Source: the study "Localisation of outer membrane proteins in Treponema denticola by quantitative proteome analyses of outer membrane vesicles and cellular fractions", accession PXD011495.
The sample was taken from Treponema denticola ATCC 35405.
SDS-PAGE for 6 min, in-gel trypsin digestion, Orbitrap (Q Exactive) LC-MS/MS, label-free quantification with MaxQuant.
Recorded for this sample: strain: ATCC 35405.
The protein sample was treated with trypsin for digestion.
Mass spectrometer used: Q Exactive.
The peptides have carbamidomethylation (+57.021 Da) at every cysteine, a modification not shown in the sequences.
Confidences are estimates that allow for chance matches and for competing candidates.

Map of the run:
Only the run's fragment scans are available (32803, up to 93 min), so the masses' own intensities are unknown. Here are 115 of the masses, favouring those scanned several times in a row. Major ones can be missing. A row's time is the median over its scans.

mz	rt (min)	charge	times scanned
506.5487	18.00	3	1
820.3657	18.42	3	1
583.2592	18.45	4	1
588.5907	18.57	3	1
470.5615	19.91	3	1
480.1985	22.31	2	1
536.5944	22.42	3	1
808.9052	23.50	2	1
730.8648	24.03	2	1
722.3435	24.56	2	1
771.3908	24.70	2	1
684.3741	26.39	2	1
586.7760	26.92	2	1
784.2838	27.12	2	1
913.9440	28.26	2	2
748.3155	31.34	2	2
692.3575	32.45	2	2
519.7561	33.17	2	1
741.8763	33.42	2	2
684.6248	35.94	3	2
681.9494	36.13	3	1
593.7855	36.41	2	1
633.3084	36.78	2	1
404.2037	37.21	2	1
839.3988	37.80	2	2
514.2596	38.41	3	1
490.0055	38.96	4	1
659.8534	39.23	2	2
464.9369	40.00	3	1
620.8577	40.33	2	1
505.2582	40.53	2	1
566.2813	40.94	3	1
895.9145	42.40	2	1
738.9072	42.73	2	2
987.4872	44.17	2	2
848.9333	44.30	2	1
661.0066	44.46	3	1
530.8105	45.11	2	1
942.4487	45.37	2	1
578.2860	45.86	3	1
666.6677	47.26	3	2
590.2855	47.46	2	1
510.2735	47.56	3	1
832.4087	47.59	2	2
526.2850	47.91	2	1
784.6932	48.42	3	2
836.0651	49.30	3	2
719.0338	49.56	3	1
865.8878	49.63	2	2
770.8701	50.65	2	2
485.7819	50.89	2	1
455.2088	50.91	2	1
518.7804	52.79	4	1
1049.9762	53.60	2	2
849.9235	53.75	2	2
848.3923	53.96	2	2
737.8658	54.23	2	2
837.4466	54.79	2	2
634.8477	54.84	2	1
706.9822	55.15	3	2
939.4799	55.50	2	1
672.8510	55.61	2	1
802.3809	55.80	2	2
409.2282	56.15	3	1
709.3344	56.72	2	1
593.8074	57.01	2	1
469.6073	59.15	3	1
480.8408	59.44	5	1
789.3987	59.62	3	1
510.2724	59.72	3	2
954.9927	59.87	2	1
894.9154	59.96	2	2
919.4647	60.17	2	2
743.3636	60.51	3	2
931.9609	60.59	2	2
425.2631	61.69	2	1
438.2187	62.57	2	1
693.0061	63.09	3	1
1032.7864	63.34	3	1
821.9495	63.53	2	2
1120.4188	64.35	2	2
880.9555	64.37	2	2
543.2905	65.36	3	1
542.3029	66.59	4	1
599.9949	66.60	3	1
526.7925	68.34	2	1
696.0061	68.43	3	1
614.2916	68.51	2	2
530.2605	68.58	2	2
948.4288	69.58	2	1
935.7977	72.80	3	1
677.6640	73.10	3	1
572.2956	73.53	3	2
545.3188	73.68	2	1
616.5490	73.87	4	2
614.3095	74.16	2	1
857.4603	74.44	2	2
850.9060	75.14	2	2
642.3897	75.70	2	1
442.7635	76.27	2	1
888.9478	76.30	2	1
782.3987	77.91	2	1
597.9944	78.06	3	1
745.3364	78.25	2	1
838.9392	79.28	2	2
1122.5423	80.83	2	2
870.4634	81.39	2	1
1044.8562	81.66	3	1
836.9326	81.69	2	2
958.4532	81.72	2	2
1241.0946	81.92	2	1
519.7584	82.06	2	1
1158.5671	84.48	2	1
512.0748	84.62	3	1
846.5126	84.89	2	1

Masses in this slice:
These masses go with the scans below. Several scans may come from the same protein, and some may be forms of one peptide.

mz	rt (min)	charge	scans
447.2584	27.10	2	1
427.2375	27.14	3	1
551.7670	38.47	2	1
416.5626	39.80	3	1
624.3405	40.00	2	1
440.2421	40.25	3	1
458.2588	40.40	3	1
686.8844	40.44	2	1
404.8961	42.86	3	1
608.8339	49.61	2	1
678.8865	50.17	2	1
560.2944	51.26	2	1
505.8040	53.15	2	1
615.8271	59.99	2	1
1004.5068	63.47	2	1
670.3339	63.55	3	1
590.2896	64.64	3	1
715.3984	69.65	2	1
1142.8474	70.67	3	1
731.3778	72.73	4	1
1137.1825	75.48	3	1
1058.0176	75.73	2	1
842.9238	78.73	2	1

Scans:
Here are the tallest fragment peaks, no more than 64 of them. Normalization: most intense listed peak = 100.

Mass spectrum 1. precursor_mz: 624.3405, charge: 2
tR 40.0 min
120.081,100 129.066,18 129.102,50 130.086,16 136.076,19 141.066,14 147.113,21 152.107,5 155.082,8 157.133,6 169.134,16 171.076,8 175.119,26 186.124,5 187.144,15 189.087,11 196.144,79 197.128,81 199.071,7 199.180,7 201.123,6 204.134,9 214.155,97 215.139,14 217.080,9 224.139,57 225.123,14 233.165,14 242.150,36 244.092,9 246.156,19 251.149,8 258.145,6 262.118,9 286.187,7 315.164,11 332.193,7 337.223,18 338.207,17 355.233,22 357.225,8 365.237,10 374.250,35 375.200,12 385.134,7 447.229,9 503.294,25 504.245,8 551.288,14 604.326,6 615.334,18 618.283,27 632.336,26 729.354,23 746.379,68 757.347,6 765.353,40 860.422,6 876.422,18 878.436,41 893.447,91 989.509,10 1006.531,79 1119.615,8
First choice: QLLFNEEARK [firm, 99%]
Peaks accounted for: 120.081 imm. F, 214.155 a2, 893.447 y7, 1006.531 y8, 746.379 y6, 224.139 b2-H2O, 129.102 y1-H2O, 242.150 b2, 374.250 y3, 632.336 y5, 503.294 y4, 729.354 y6-NH3, 355.233 b3, 147.113 y1, 337.223 b3-H2O, 615.334 p-H2O^2, 876.422 y7-NH3, 338.207 b3-NH3, 130.086 y1-NH3, 225.123 b2-NH3, 551.288 b9^2, 375.200 LFN internal, 989.509 y8-NH3, 262.118 FN internal, 244.092 NE internal, 447.229 y7^2, 1119.615 y9, 504.245 LFNE internal, 357.225 y3-NH3, 286.187 y2-NH3

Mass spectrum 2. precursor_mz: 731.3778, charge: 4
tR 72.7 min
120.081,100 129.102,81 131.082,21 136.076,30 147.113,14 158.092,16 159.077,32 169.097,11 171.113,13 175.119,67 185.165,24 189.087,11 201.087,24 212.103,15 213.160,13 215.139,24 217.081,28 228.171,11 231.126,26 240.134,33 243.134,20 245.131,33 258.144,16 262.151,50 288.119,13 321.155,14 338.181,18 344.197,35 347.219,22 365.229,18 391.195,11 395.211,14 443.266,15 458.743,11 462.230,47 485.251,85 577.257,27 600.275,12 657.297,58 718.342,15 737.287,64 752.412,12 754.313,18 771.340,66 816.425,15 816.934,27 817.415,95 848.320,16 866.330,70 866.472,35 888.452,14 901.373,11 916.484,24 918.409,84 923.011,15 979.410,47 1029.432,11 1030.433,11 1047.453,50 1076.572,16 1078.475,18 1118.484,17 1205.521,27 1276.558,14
First choice: VKHPGSELEVGKEIEVIVIECDAESR [firm, 99%]
Peaks accounted for: 866.330 y7, 175.119 y1, 737.287 y6, 262.151 y2, 979.410 y8, 462.230 y4, 866.472 b16^2, 577.257 y5, 816.934 b15^2, 347.219 b3-H2O, 1078.475 y9, 365.229 b3, 1076.572 b10, 158.092 y1-NH3, 848.320 y7-H2O, 923.011 b17^2, 288.119 AES internal, 752.412 b14^2, 391.195 y3, 228.171 b2

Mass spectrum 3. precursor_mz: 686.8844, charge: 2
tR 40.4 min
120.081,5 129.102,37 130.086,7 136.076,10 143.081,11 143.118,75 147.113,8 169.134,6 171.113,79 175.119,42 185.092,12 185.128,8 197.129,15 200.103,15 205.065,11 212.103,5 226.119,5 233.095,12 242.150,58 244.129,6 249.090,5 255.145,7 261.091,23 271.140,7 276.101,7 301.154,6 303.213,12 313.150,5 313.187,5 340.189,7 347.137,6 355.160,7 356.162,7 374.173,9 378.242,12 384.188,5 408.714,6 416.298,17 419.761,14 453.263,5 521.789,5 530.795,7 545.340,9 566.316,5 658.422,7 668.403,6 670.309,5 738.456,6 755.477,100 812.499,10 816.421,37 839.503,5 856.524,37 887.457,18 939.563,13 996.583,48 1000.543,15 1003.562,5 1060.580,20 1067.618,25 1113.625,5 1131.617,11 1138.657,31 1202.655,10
First choice: AVAAGM(+15.99)TPLELKR [firm, 99%]
Peaks accounted for: 755.477 y6, 171.113 b2, 143.118 a2, 242.150 b3, 996.583 y9-CH4SO, 175.119 y1, 856.524 y7, 1138.657 y11-CH4SO, 1067.618 y10-CH4SO, 1060.580 y9, 416.298 y3, 200.103 AAG internal, 419.761 y7-H2O^2, 939.563 y8-CH4SO, 378.242 y6^2, 303.213 y2, 143.081 AA internal, 1131.617 y10, 205.065 GM(+15.99) internal, 1202.655 y11, 545.340 y4, 530.795 y9^2, 276.101 AGM(+15.99) internal, 658.422 y5, 340.189 PLE internal, 738.456 y6-NH3, 347.137 AAGM(+15.99) internal, 566.316 y10^2, 1003.562 y8, 313.187 b4, 839.503 y7-NH3, 249.090 M(+15.99)T internal, 521.789 y9-H2O^2

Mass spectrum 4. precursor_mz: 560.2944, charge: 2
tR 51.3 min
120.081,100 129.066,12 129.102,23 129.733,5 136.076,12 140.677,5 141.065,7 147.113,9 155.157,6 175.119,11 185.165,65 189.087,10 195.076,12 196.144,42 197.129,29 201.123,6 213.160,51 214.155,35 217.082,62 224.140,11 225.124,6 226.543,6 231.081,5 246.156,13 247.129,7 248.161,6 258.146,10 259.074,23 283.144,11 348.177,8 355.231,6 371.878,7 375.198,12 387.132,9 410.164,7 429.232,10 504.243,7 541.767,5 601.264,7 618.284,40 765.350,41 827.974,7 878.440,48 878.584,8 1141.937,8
Relative to scan 1, the neutral mass is about 128.09 Da lighter. Shared peaks include that scan's b3. Moved by the same mass: scan 1's y3 to 246.156 (y2 here), y4 to 375.198 (y3 here), y5 to 504.243 (y4 here), y6 to 618.284 (y5 here), y7 to 765.350 (y6 here).
First choice: QLLFNEEAR [firm, 99%]
Peaks accounted for: 120.081 imm. F, 878.440 y7, 765.350 y6, 618.284 y5, 214.155 a2, 246.156 y2, 375.198 y3, 175.119 y1, 224.140 b2-H2O, 601.264 y5-NH3, 504.243 y4, 225.124 b2-NH3, 355.231 b3

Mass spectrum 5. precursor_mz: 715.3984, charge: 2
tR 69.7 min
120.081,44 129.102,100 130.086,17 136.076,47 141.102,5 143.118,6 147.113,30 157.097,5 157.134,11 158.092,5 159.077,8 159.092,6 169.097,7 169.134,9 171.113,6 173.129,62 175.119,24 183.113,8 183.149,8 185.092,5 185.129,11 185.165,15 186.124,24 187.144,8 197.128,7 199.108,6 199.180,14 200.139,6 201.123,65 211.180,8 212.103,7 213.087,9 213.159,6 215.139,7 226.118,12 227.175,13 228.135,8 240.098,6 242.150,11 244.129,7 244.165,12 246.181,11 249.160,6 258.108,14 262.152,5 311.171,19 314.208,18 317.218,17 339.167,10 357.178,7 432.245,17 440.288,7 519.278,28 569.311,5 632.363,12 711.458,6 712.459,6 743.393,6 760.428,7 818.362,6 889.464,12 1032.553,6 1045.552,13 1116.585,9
First choice: SLLAGVEQISN(+0.98)AVK [firm, 99%]
Peaks accounted for: 129.102 y1-H2O, 201.123 b2, 173.129 a2, 147.113 y1, 519.278 y5, 314.208 b3, 130.086 y1-NH3, 317.218 y3, 432.245 y4, 1045.552 y10, 889.464 y8, 632.363 y6, 242.150 LAG internal, 246.181 y2, 339.167 VEQ-H2O internal, 1116.585 y11, 183.113 b2-H2O, 228.135 AGV internal, 357.178 VEQ internal, 743.393 y7-NH3

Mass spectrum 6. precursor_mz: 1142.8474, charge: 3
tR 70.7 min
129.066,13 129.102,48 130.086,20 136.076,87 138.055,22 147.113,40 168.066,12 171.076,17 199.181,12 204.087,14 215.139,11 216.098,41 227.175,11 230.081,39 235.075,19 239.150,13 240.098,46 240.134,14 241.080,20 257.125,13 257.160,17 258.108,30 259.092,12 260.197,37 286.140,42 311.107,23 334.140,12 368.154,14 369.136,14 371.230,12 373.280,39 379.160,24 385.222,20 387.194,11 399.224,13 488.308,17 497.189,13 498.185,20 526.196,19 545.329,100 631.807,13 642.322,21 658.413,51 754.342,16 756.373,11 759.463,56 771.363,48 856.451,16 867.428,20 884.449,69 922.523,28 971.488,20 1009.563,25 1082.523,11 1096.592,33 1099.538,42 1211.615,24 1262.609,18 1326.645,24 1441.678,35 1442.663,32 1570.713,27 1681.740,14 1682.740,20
First choice: KQQQEEISQYM(+15.99)STEQEDDDSSYTLGDLLK selected as M+2 [firm, 99%]
Peaks accounted for: 545.329 y5, 136.076 imm. Y, 884.449 b7, 759.463 y7, 658.413 y6, 129.102 y1-H2O, 771.363 b6, 240.098 QE-H2O internal, 286.140 LGD internal, 1099.538 b9, 216.098 SQ internal, 147.113 y1, 373.280 y3, 260.197 y2, 1441.678 y13, 1096.592 y10, 258.108 QE internal, 922.523 y8, 1570.713 y14, 1009.563 y9, 1326.645 y12, 379.160 SQY internal, 1211.615 y11, 311.107 YM(+15.99) internal, 642.322 b5, 971.488 b8, 241.080 EE-H2O internal, 1682.740 y15-NH3 13C, 130.086 y1-NH3, 385.222 b3, 867.428 b7-NH3, 526.196 SQYM(+15.99) internal, 235.075 M(+15.99)S internal, 1262.609 b10, 488.308 y4, 257.160 b2, 856.451 a7, 754.342 b6-NH3, 240.134 b2-NH3, 1681.740 y15-NH3, 257.125 QQ internal, 239.150 b2-H2O, 399.224 LGDL internal, 631.807 b10^2, 371.230 y7-H2O^2, 259.092 EE internal, 199.181 LL-CO internal, 215.139 TL internal, 227.175 LL internal, 1082.523 b9-NH3

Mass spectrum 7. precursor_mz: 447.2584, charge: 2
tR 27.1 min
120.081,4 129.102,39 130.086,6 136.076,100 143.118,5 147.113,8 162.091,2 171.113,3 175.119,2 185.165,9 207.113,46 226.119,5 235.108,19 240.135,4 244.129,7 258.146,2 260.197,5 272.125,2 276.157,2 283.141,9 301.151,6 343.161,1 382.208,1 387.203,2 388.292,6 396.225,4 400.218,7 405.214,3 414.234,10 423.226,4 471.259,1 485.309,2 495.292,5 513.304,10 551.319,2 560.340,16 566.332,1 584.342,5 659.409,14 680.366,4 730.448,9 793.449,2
First choice: YAVGDKIK [firm, 99%]
Peaks accounted for: 136.076 imm. Y, 207.113 a2, 129.102 y1-H2O, 235.108 b2, 560.340 y5, 659.409 y6, 414.234 GDKI internal, 730.448 y7, 147.113 y1, 244.129 DK internal, 400.218 VGDK internal, 301.151 GDK internal, 130.086 y1-NH3, 388.292 y3, 260.197 y2, 143.118 AV-CO internal, 171.113 AV internal, 485.309 y4-H2O, 272.125 VGD internal, 343.161 AVGD internal

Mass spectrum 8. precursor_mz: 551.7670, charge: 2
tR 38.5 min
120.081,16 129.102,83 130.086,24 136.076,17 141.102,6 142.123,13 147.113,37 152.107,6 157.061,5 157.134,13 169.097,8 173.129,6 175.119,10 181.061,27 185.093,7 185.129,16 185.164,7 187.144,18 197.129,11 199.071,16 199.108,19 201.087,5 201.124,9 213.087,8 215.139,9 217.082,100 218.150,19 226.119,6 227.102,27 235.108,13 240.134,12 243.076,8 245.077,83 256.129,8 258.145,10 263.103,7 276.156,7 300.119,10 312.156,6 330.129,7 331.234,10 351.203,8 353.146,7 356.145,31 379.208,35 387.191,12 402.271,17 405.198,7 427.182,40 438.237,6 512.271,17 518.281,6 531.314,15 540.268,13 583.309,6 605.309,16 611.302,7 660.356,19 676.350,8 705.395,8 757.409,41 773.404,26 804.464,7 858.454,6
First choice: DETPEEALAK [firm, 99%]
Peaks accounted for: 217.082 a2, 245.077 b2, 129.102 y1-H2O, 757.409 y7, 427.182 PEEA internal, 147.113 y1, 379.208 y7^2, 356.145 PEE internal, 130.086 y1-NH3, 218.150 y2, 660.356 y6, 402.271 y4, 531.314 y5, 540.268 PEEAL internal, 331.234 y3, 201.124 y2-NH3, 611.302 PEEALA internal, 330.129 EEA internal, 858.454 y8

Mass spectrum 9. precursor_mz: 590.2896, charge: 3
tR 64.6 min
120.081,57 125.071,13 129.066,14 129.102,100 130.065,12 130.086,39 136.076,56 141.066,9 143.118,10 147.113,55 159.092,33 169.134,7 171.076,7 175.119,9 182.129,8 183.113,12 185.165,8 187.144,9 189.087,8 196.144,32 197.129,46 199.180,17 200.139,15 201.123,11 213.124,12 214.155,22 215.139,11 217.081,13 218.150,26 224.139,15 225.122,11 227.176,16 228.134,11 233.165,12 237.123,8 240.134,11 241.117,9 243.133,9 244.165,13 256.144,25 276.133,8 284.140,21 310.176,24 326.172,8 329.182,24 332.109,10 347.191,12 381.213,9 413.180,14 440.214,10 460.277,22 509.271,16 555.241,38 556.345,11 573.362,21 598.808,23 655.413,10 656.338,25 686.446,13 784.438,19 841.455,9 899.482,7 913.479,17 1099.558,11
First choice: QLTDDPWEKFGAAYK [firm, 99%]
Peaks accounted for: 129.102 y1-H2O, 120.081 imm. F, 136.076 imm. Y, 147.113 y1, 197.129 LT-H2O internal, 130.086 y1-NH3, 555.241 b5-H2O, 159.092 imm. W, 656.338 y6, 256.144 PW-CO internal, 310.176 y2, 598.808 y10^2, 214.155 a2, 284.140 PW internal, 784.438 y7, 913.479 y8, 509.271 y5, 224.139 b2-H2O, 413.180 PWE internal, 129.066 GA internal, 217.081 TD internal, 215.139 LT internal, 1099.558 y9, 225.122 b2-NH3, 332.109 TDD internal, 440.214 b4-H2O, 381.213 y3, 187.144 LT-CO internal, 326.172 b3-NH3, 276.133 FGA internal, 189.087 TD-CO internal
Probable second peptide in the scan: KAVLGSVEDNALIIEAK (3+, m/z 590.67): 200.139 b2, 218.150 y2, 347.191 y3, 460.277 y4, 556.345 b6, 573.362 y5, 655.413 b7, 686.446 y6, 899.482 b9

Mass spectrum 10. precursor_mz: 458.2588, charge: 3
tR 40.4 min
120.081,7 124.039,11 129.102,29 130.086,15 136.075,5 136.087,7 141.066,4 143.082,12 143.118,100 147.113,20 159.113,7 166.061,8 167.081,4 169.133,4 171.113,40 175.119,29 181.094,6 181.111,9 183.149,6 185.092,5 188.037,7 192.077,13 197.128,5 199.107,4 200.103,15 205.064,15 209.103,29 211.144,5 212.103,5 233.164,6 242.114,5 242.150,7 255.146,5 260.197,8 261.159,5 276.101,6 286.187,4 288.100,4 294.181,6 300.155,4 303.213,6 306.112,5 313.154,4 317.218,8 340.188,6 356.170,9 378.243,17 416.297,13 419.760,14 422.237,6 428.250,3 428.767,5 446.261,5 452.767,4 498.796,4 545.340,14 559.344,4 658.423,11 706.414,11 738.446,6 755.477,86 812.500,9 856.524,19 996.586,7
The same neutral mass as scan 3, at another charge and at about the same time. Recurring here: that scan's y1, y2, y3, y4, y5, y6, y6^2 and y7.
First choice: AVAAGM(+15.99)TPLELKR [firm, 99%]
Peaks accounted for: 143.118 a2, 755.477 y6, 171.113 b2, 175.119 y1, 856.524 y7, 378.243 y6^2, 205.064 GM(+15.99) internal, 200.103 AAG internal, 419.760 y7-H2O^2, 545.340 y4, 416.297 y3, 143.082 AA internal, 658.423 y5, 996.586 y9-CH4SO, 242.150 b3, 276.101 AGM(+15.99) internal, 303.213 y2, 340.188 PLE internal, 183.149 PL-CO internal, 738.446 y6-NH3, 306.112 GM(+15.99)T internal, 428.767 y7^2, 211.144 PL internal, 288.100 GM(+15.99)T-H2O internal, 199.107 TP internal, 286.187 y2-NH3

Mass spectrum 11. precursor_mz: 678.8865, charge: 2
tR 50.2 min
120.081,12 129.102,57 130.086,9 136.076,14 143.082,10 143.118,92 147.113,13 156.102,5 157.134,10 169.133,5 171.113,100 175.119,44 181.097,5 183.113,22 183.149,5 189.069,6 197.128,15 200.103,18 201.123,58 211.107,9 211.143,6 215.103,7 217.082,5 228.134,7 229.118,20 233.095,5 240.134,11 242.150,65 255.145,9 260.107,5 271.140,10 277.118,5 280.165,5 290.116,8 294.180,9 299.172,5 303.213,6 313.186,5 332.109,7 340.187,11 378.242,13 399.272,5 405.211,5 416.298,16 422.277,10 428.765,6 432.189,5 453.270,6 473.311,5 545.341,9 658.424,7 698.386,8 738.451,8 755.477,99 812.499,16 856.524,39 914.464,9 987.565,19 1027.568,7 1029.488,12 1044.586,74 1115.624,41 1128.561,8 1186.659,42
Relative to scan 3, the neutral mass is about 16.00 Da lighter. Recurring here: scan 3's y1, y2, y3, y4, y5, y6, y6^2 and y7. Shifted by that mass: scan 3's y8 to 987.565, y9 to 1044.586, y10 to 1115.624, y11 to 1186.659.
First choice: AVAAGMTPLELKR [firm, 99%]
Peaks accounted for: 171.113 b2, 755.477 y6, 143.118 a2, 1044.586 y9, 242.150 b3, 175.119 y1, 1186.659 y11, 1115.624 y10, 856.524 y7, 987.565 y8, 200.103 AAG internal, 416.298 y3, 378.242 y6^2, 340.187 PLE internal, 143.082 AA internal, 545.341 y4, 290.116 GMT internal, 738.451 y6-NH3, 1027.568 y9-NH3, 658.424 y5, 303.213 y2, 211.143 PL internal, 453.270 PLEL internal, 428.765 y7^2, 189.069 GM internal, 299.172 VAAG internal, 260.107 AGM internal, 399.272 y3-NH3, 183.149 PL-CO internal, 233.095 MT internal, 313.186 b4
Probable second peptide in the scan: EVVDSEFEKFK (2+, m/z 678.84): 147.113 y1, 229.118 b2, 294.180 y2, 422.277 y3, 698.386 y5, 914.464 y7, 1029.488 y8, 1128.561 y9

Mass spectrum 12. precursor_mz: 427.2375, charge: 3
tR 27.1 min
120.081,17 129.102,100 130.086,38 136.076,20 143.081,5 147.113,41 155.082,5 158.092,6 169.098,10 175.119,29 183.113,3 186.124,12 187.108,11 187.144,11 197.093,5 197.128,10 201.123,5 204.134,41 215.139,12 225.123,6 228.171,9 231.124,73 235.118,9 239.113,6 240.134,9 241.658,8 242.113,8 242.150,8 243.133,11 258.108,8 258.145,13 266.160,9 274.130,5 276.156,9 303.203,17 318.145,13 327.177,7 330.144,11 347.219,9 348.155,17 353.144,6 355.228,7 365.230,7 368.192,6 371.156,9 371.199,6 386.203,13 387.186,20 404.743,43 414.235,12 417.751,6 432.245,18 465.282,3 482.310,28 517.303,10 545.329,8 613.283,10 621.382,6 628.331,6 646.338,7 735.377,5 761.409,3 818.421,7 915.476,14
First choice: VKHPGSELEVGK [firm, 99%]
Peaks accounted for: 129.102 y1-H2O, 147.113 y1, 204.134 y2, 130.086 y1-NH3, 387.186 GSEL internal, 432.245 y4, 303.203 y3, 915.476 y9, 414.235 y4-H2O, 186.124 y2-H2O, 187.108 y2-NH3, 613.283 PGSELE internal, 347.219 b3-H2O, 371.156 PGSE internal, 228.171 b2, 242.113 PGS internal, 545.329 y5, 818.421 y8, 365.230 b3, 368.192 b7^2, 735.377 b7, 761.409 y7

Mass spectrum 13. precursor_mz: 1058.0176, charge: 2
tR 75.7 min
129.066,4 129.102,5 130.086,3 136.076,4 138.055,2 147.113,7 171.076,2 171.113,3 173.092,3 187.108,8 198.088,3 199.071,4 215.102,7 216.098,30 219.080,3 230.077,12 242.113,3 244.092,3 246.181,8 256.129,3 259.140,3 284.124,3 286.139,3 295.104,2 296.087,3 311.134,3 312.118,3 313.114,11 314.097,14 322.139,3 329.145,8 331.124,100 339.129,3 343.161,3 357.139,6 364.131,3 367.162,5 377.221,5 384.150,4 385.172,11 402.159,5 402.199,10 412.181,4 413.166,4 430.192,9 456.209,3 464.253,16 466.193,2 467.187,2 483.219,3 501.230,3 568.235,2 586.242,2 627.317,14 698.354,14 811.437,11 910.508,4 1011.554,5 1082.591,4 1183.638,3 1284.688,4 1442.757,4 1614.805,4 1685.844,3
First choice: TNDVAGDGTTTATVLAYSMVK [firm, 99%]
Peaks accounted for: 331.124 b3, 216.098 b2, 464.253 y4, 314.097 b3-NH3, 698.354 y6, 627.317 y5, 230.077 ND internal, 313.114 b3-H2O, 811.437 y7, 402.199 a4, 430.192 b4, 187.108 DV-CO internal, 246.181 y2, 329.145 NDV internal, 147.113 y1, 215.102 DV internal, 377.221 y3, 129.102 y1-H2O, 1011.554 y9, 136.076 imm. Y, 413.166 b4-NH3, 199.071 b2-NH3, 1082.591 y10, 129.066 AG internal, 412.181 b4-H2O, 1614.805 y16, 910.508 y8, 1442.757 y14, 1284.688 y12, 483.219 b5-H2O, 219.080 SM internal, 1183.638 y11, 501.230 b5, 1685.844 y17, 130.086 y1-NH3, 173.092 TA internal, 286.139 DVA internal, 198.088 b2-H2O, 322.139 AYS internal, 171.113 VA internal, 343.161 DVAG internal, 244.092 AGD internal

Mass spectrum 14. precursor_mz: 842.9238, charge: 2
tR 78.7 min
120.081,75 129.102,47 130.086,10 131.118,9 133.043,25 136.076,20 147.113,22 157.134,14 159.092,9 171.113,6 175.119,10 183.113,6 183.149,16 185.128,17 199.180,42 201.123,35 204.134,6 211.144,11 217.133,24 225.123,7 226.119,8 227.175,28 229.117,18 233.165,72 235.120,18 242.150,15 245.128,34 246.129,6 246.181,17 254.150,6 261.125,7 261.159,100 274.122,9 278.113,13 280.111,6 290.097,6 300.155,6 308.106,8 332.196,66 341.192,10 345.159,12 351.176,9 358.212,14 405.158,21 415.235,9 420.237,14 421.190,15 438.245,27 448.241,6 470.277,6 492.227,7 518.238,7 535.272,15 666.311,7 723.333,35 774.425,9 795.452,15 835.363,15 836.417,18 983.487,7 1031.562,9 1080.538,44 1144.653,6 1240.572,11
First choice: FLALCPFIGMSSDVK [firm, 99%]
Peaks accounted for: 261.159 b2, 120.081 imm. F, 233.165 a2, 332.196 b3, 129.102 y1-H2O, 1080.538 y10, 723.333 y7, 245.128 PF internal, 133.043 imm. C(cam), 217.133 PF-CO internal, 147.113 y1, 405.158 CPF internal, 836.417 y8, 185.128 LA internal, 246.181 y2, 535.272 y5, 358.212 PFI internal, 157.134 LA-CO internal, 345.159 ALC internal, 1240.572 y11, 130.086 y1-NH3, 415.235 PFIG internal, 274.122 LC internal, 983.487 y9, 666.311 y6, 171.113 IG internal, 448.241 y4, 290.097 SSD internal, 246.129 LC-CO internal

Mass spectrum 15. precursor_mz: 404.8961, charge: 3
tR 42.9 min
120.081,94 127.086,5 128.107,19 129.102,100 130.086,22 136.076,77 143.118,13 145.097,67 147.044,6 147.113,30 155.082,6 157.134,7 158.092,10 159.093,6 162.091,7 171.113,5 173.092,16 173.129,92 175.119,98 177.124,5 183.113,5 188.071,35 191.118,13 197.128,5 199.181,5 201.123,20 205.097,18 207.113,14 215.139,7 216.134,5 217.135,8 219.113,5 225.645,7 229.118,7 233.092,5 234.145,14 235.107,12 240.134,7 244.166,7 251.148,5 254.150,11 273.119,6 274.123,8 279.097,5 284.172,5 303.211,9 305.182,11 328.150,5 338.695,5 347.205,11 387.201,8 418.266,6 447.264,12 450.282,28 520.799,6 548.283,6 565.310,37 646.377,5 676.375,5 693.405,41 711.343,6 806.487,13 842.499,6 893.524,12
First choice: TAFSIKDFKR [firm, 99%]
Peaks accounted for: 175.119 y1, 120.081 imm. F, 173.129 SI-CO internal, 145.097 a2, 693.405 y5, 565.310 y4, 450.282 y3, 201.123 SI internal, 173.092 b2, 207.113 FS-CO internal, 191.118 AF-CO internal, 806.487 y6, 893.524 y7, 235.107 FS internal, 447.264 y7^2, 347.205 y5^2, 158.092 y1-NH3, 303.211 y2, 225.645 y3^2, 520.799 y8^2, 155.082 b2-H2O, 548.283 y4-NH3, 338.695 y5-NH3^2, 219.113 AF internal, 183.113 SI-H2O internal, 676.375 y5-NH3

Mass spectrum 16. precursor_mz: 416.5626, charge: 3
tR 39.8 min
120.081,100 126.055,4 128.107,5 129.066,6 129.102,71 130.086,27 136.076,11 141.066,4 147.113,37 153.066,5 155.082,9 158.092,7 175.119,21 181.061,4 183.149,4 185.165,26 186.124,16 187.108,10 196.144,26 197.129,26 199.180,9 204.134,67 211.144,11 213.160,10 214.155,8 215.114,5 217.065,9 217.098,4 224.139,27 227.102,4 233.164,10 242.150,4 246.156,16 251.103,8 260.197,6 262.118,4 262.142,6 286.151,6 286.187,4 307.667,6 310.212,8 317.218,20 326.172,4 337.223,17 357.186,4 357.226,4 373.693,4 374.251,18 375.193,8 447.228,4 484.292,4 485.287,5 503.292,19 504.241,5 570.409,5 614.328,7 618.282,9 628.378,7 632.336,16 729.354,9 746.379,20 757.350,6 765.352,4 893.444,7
Same neutral mass as scan 1, at another charge and at about the same time. The peaks in common include scan 1's b2, y1, y3, y4, y5, y6, y7 and y7^2.
First choice: QLLFNEEARK [firm, 99%]
Peaks accounted for: 120.081 imm. F, 129.102 y1-H2O, 147.113 y1, 224.139 b2-H2O, 130.086 y1-NH3, 746.379 y6, 503.292 y4, 374.251 y3, 337.223 b3-H2O, 632.336 y5, 729.354 y6-NH3, 214.155 a2, 614.328 y5-H2O, 893.444 y7, 307.667 y5-H2O^2, 504.241 LFNE internal, 485.287 y4-H2O, 447.228 y7^2, 484.292 b4-H2O, 262.118 FN internal, 373.693 y6^2, 286.187 y2-NH3, 357.226 y3-NH3, 242.150 b2, 357.186 EAR internal

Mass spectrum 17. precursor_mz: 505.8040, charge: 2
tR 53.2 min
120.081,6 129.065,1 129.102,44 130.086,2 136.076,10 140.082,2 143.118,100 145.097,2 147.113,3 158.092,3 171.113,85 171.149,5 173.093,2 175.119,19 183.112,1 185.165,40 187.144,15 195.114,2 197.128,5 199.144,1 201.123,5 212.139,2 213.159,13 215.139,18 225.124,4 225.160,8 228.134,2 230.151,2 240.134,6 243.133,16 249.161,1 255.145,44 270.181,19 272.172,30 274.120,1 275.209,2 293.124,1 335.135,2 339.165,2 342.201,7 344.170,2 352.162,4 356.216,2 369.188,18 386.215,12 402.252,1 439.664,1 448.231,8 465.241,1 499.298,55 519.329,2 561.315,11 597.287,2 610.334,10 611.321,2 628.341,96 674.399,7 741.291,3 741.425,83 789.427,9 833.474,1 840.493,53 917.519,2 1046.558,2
First choice: AVVIEINPR [firm, 99%]
Peaks accounted for: 143.118 a2, 628.341 y5, 171.113 b2, 741.425 y6, 499.298 y4, 840.493 y7, 255.145 y2-NH3, 185.165 VI-CO internal, 272.172 y2, 270.181 b3, 175.119 y1, 215.139 IE-CO internal, 369.188 y3-NH3, 243.133 IE internal, 213.159 VI internal, 386.215 y3, 610.334 y5-H2O, 342.201 VIE internal, 171.149 VV-CO internal, 225.124 IE-H2O internal, 158.092 y1-NH3, 228.134 IN internal, 356.216 IEI internal, 199.144 VV internal
Probable second peptide in the scan: VKEIEKDIISWR (3+, m/z 505.96): 448.231 y3, 561.315 y4, 674.399 y5, 789.427 y6, 917.519 y7, 1046.558 y8

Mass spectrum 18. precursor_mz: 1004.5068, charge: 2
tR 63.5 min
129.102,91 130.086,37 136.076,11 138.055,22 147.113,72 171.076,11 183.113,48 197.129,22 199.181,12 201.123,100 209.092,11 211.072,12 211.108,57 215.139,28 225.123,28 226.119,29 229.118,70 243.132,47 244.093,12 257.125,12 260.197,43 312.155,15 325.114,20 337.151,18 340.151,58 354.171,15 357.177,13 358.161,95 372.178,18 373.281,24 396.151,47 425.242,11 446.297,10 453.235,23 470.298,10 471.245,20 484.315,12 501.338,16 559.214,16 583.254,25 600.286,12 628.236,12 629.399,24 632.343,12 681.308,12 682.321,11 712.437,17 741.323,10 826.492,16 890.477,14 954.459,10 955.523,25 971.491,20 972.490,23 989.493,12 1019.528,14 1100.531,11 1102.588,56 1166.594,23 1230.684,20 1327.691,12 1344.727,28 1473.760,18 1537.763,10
First choice: EVELENKFENM(+15.99)GAQLLK [firm, 99%]
Peaks accounted for: 201.123 a2, 358.161 b3, 129.102 y1-H2O, 147.113 y1, 229.118 b2, 340.151 b3-H2O, 211.108 b2-H2O, 1102.588 y10-CH4SO, 243.132 EL internal, 260.197 y2, 130.086 y1-NH3, 215.139 EL-CO internal, 1344.727 y12-CH4SO, 225.123 EL-H2O internal, 955.523 y9-CH4SO, 373.281 y3, 629.399 y6, 1166.594 y10, 972.490 b8-H2O 13C, 453.235 b4-H2O, 971.491 b8-H2O, 1230.684 y11-CH4SO, 471.245 b4, 372.178 ELE internal, 1473.760 y13-CH4SO, 712.437 y7-CH4SO, 501.338 y4, 890.477 y8, 1019.528 y9, 357.177 LEN internal, 989.493 b8, 681.308 b11-H2O^2, 257.125 GAQ internal, 244.093 EN internal, 600.286 b5, 484.315 y4-NH3, 1100.531 b9-H2O, 1537.763 y13

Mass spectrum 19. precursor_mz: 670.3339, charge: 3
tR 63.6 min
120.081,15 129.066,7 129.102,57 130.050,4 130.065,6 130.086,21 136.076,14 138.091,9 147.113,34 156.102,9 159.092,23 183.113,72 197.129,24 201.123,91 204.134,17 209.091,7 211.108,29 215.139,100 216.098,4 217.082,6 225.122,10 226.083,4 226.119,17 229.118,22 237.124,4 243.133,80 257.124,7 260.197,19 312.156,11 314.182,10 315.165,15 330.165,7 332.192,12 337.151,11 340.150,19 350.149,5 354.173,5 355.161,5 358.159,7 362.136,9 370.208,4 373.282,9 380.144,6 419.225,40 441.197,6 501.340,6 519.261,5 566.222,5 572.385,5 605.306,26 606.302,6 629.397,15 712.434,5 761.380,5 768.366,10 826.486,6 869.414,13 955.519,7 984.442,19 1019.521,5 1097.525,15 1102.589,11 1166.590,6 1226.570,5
Relative to scan 18, this peptide measures about 0.98 Da heavier. Shared peaks include that scan's b3, y1, y2, y3, y4, y6, y9 and y10.
First choice: EVELEN(+0.98)KFENM(+15.99)GAQLLK [good, 90%]
Peaks accounted for: 201.123 a2, 129.102 y1-H2O, 147.113 y1, 211.108 b2-H2O, 229.118 b2, 130.086 y1-NH3, 340.150 b3-H2O, 260.197 y2, 120.081 imm. F, 629.397 y6, 1102.589 y10-CH4SO, 373.282 y3, 257.124 GAQ internal, 358.159 b3, 955.519 y9-CH4SO, 330.165 a3, 1166.590 y10, 501.340 y4, 712.434 y7-CH4SO, 1019.521 y9, 370.208 GAQL internal

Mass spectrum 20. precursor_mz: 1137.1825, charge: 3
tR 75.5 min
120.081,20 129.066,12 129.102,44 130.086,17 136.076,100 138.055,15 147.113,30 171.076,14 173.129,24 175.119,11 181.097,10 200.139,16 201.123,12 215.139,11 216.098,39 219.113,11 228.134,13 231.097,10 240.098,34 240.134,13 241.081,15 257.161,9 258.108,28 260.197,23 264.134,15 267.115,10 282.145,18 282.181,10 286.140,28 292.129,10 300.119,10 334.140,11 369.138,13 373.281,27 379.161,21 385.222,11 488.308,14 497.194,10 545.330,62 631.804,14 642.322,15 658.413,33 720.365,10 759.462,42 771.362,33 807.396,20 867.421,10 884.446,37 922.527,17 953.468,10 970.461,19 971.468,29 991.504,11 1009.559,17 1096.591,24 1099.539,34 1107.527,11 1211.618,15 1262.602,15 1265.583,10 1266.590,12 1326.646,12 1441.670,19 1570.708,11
First choice: KQQQEEISQYMSTEQEDDDSSYTLGDLLK selected as M+1 [firm, 99%]
Peaks accounted for: 136.076 imm. Y, 545.330 y5, 129.102 y1-H2O, 759.462 y7, 216.098 SQ internal, 884.446 b7, 1099.539 b9, 240.098 QE-H2O internal, 658.413 y6, 771.362 b6, 147.113 y1, 286.140 LGD internal, 258.108 QE internal, 373.281 y3, 173.129 IS-CO internal, 1096.591 y10, 260.197 y2, 379.161 SQY internal, 120.081 b2-H2O^2, 1441.670 y13, 1009.559 y9, 922.527 y8, 130.086 y1-NH3, 264.134 QY-CO internal, 1262.602 b10, 642.322 b5, 1211.618 y11, 488.308 y4, 631.804 b10^2, 240.134 b2-NH3, 1326.646 y12, 201.123 IS internal, 1570.708 y14, 215.139 TL internal, 385.222 b3, 231.097 TE internal, 292.129 QY internal, 953.468 b8-H2O, 867.421 b7-NH3, 257.161 b2

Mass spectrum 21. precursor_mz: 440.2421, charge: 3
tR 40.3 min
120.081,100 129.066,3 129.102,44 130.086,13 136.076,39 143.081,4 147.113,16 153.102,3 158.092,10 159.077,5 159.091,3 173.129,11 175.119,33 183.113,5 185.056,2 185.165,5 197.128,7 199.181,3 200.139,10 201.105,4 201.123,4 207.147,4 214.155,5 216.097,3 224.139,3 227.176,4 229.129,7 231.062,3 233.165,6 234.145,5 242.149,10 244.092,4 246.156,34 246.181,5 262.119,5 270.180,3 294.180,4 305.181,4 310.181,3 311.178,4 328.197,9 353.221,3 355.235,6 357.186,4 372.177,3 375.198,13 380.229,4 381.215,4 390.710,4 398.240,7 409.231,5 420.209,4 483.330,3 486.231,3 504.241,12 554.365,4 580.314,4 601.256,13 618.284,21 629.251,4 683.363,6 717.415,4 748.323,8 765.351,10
Against scan 4, the neutral mass is about 199.13 Da heavier. The peaks in common include scan 4's y1, y2, y3, y4, y5 and y6. Moved by the same mass: scan 4's b3 to 554.365 (b5 here).
First choice: AKQLLFNEEAR [firm, 99%]
Peaks accounted for: 120.081 imm. F, 246.156 y2, 175.119 y1, 618.284 y5, 375.198 y3, 601.256 y5-NH3, 504.241 y4, 765.351 y6, 158.092 y1-NH3, 242.149 QL internal, 200.139 b2, 328.197 b3, 748.323 y6-NH3, 229.129 y2-NH3, 355.235 QLL internal, 183.113 b2-NH3, 214.155 QL-CO internal, 262.119 FN internal, 554.365 b5, 244.092 NE internal, 357.186 y3-H2O, 227.176 LL internal, 486.231 y4-H2O, 199.181 LL-CO internal, 483.330 KQLL internal, 216.097 NE-CO internal

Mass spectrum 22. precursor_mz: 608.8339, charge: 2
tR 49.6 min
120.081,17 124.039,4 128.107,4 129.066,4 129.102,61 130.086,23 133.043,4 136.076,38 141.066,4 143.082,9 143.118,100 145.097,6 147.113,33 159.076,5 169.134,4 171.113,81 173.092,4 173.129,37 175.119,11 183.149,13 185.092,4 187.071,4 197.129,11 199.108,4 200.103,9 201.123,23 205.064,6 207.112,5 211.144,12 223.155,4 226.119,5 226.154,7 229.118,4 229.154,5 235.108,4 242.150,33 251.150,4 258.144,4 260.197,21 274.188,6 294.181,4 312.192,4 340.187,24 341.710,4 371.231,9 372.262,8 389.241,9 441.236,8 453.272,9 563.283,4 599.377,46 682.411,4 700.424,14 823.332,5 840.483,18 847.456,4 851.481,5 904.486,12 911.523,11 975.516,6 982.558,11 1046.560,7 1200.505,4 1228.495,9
Compared with scan 3, the neutral mass is about 156.10 Da lighter. The peaks in common include that scan's b2 and b3. Moved by the same mass: scan 3's y2 to 147.113 (y1 here), y3 to 260.197 (y2 here), y4 to 389.241 (y3 here), y6 to 599.377 (y5 here), y7 to 700.424 (y6 here).
First choice: AVAAGM(+15.99)TPLELK [firm, 99%]
Peaks accounted for: 143.118 a2, 171.113 b2, 129.102 y1-H2O, 599.377 y5, 242.150 b3, 147.113 y1, 340.187 PLE internal, 130.086 y1-NH3, 260.197 y2, 840.483 y8-CH4SO, 700.424 y6, 183.149 PL-CO internal, 211.144 PL internal, 904.486 y8, 911.523 y9-CH4SO, 982.558 y10-CH4SO, 371.231 y3-H2O, 453.272 PLEL internal, 143.082 AA internal, 200.103 AAG internal, 389.241 y3, 441.236 TPLE internal, 1046.560 y10, 975.516 y9, 205.064 GM(+15.99) internal, 199.108 TP internal, 129.066 AG internal, 294.181 TPL-H2O internal, 312.192 TPL internal, 682.411 y6-H2O, 847.456 y7, 341.710 y6-H2O^2

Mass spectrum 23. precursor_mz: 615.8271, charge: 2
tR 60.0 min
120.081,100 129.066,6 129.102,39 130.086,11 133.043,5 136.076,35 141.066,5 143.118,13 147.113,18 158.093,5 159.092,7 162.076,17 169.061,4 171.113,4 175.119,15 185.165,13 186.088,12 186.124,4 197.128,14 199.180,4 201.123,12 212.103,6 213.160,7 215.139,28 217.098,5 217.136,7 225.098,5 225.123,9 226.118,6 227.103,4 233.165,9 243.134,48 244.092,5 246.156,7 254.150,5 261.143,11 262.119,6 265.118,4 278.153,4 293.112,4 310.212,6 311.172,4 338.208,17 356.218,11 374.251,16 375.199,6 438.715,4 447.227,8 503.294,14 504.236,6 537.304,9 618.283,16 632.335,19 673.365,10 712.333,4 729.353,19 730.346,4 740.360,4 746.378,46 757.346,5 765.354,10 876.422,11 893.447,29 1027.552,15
Relative to scan 16, the neutral mass is about 17.03 Da lighter. Recurring here: scan 16's y1, y3, y4, y5, y6, y7 and y7^2. Moved by the same mass: that scan's b2 to 225.123.
First choice: (-17.03)-QLLFNEEARK [firm, 99%]
Peaks accounted for: 120.081 imm. F, 746.378 y6, 129.102 y1-H2O, 893.447 y7, 729.353 y6-NH3, 632.335 y5, 147.113 y1, 338.208 b3, 374.251 y3, 197.128 a2, 503.294 y4, 876.422 y7-NH3, 130.086 y1-NH3, 225.123 b2, 447.227 y7^2, 262.119 FN internal, 310.212 a3, 244.092 NE internal, 438.715 y7-NH3^2

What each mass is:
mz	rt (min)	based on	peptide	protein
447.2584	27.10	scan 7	YAVGDKIK	cmk
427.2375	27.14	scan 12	VKHPGSELEVGK	cmk
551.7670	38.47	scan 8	DETPEEALAK	cmk
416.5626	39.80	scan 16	QLLFNEEARK	groEL
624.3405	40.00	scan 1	QLLFNEEARK	groEL
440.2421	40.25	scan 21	AKQLLFNEEAR	groEL
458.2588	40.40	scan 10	AVAAGM(+15.99)TPLELKR	groEL
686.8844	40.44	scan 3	AVAAGM(+15.99)TPLELKR	groEL
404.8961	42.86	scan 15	TAFSIKDFKR	cmk
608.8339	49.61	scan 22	AVAAGM(+15.99)TPLELK	groEL
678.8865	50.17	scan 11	AVAAGMTPLELKR	groEL
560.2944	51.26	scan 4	QLLFNEEAR	groEL
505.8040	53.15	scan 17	AVVIEINPR	cmk
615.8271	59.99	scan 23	(-17.03)-QLLFNEEARK	groEL
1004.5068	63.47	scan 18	EVELENKFENM(+15.99)GAQLLK	groEL
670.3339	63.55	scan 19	EVELEN(+0.98)KFENM(+15.99)GAQLLK	groEL
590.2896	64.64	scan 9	QLTDDPWEKFGAAYK	cmk
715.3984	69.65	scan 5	SLLAGVEQISN(+0.98)AVK	groEL
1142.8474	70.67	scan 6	KQQQEEISQYM(+15.99)STEQEDDDSSYTLGDLLK selected as M+2	cmk
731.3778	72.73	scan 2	VKHPGSELEVGKEIEVIVIECDAESR	cmk
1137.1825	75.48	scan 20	KQQQEEISQYMSTEQEDDDSSYTLGDLLK selected as M+1	cmk
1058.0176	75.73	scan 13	TNDVAGDGTTTATVLAYSMVK	groEL
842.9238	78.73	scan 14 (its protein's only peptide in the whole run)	FLALCPFIGMSSDVK	nqrE (rests on one peptide)

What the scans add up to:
- Scans 1, 3, 4, 5, 10, 11, 13, 16, 18, 19, 21, 22 and 23: 8 peptides of Chaperonin GroEL (groEL, Q73NH7). These scans cover residues 2-27, 58-74, 80-100 and 105-117 of its 544 residues.
- Scans 2, 6, 7, 8, 9, 12, 15, 17 and 20: 8 peptides of Cytidylate kinase (cmk, Q73KY7). These scans cover residues 653-678, 686-700, 739-765 and 769-807 of its 811 residues.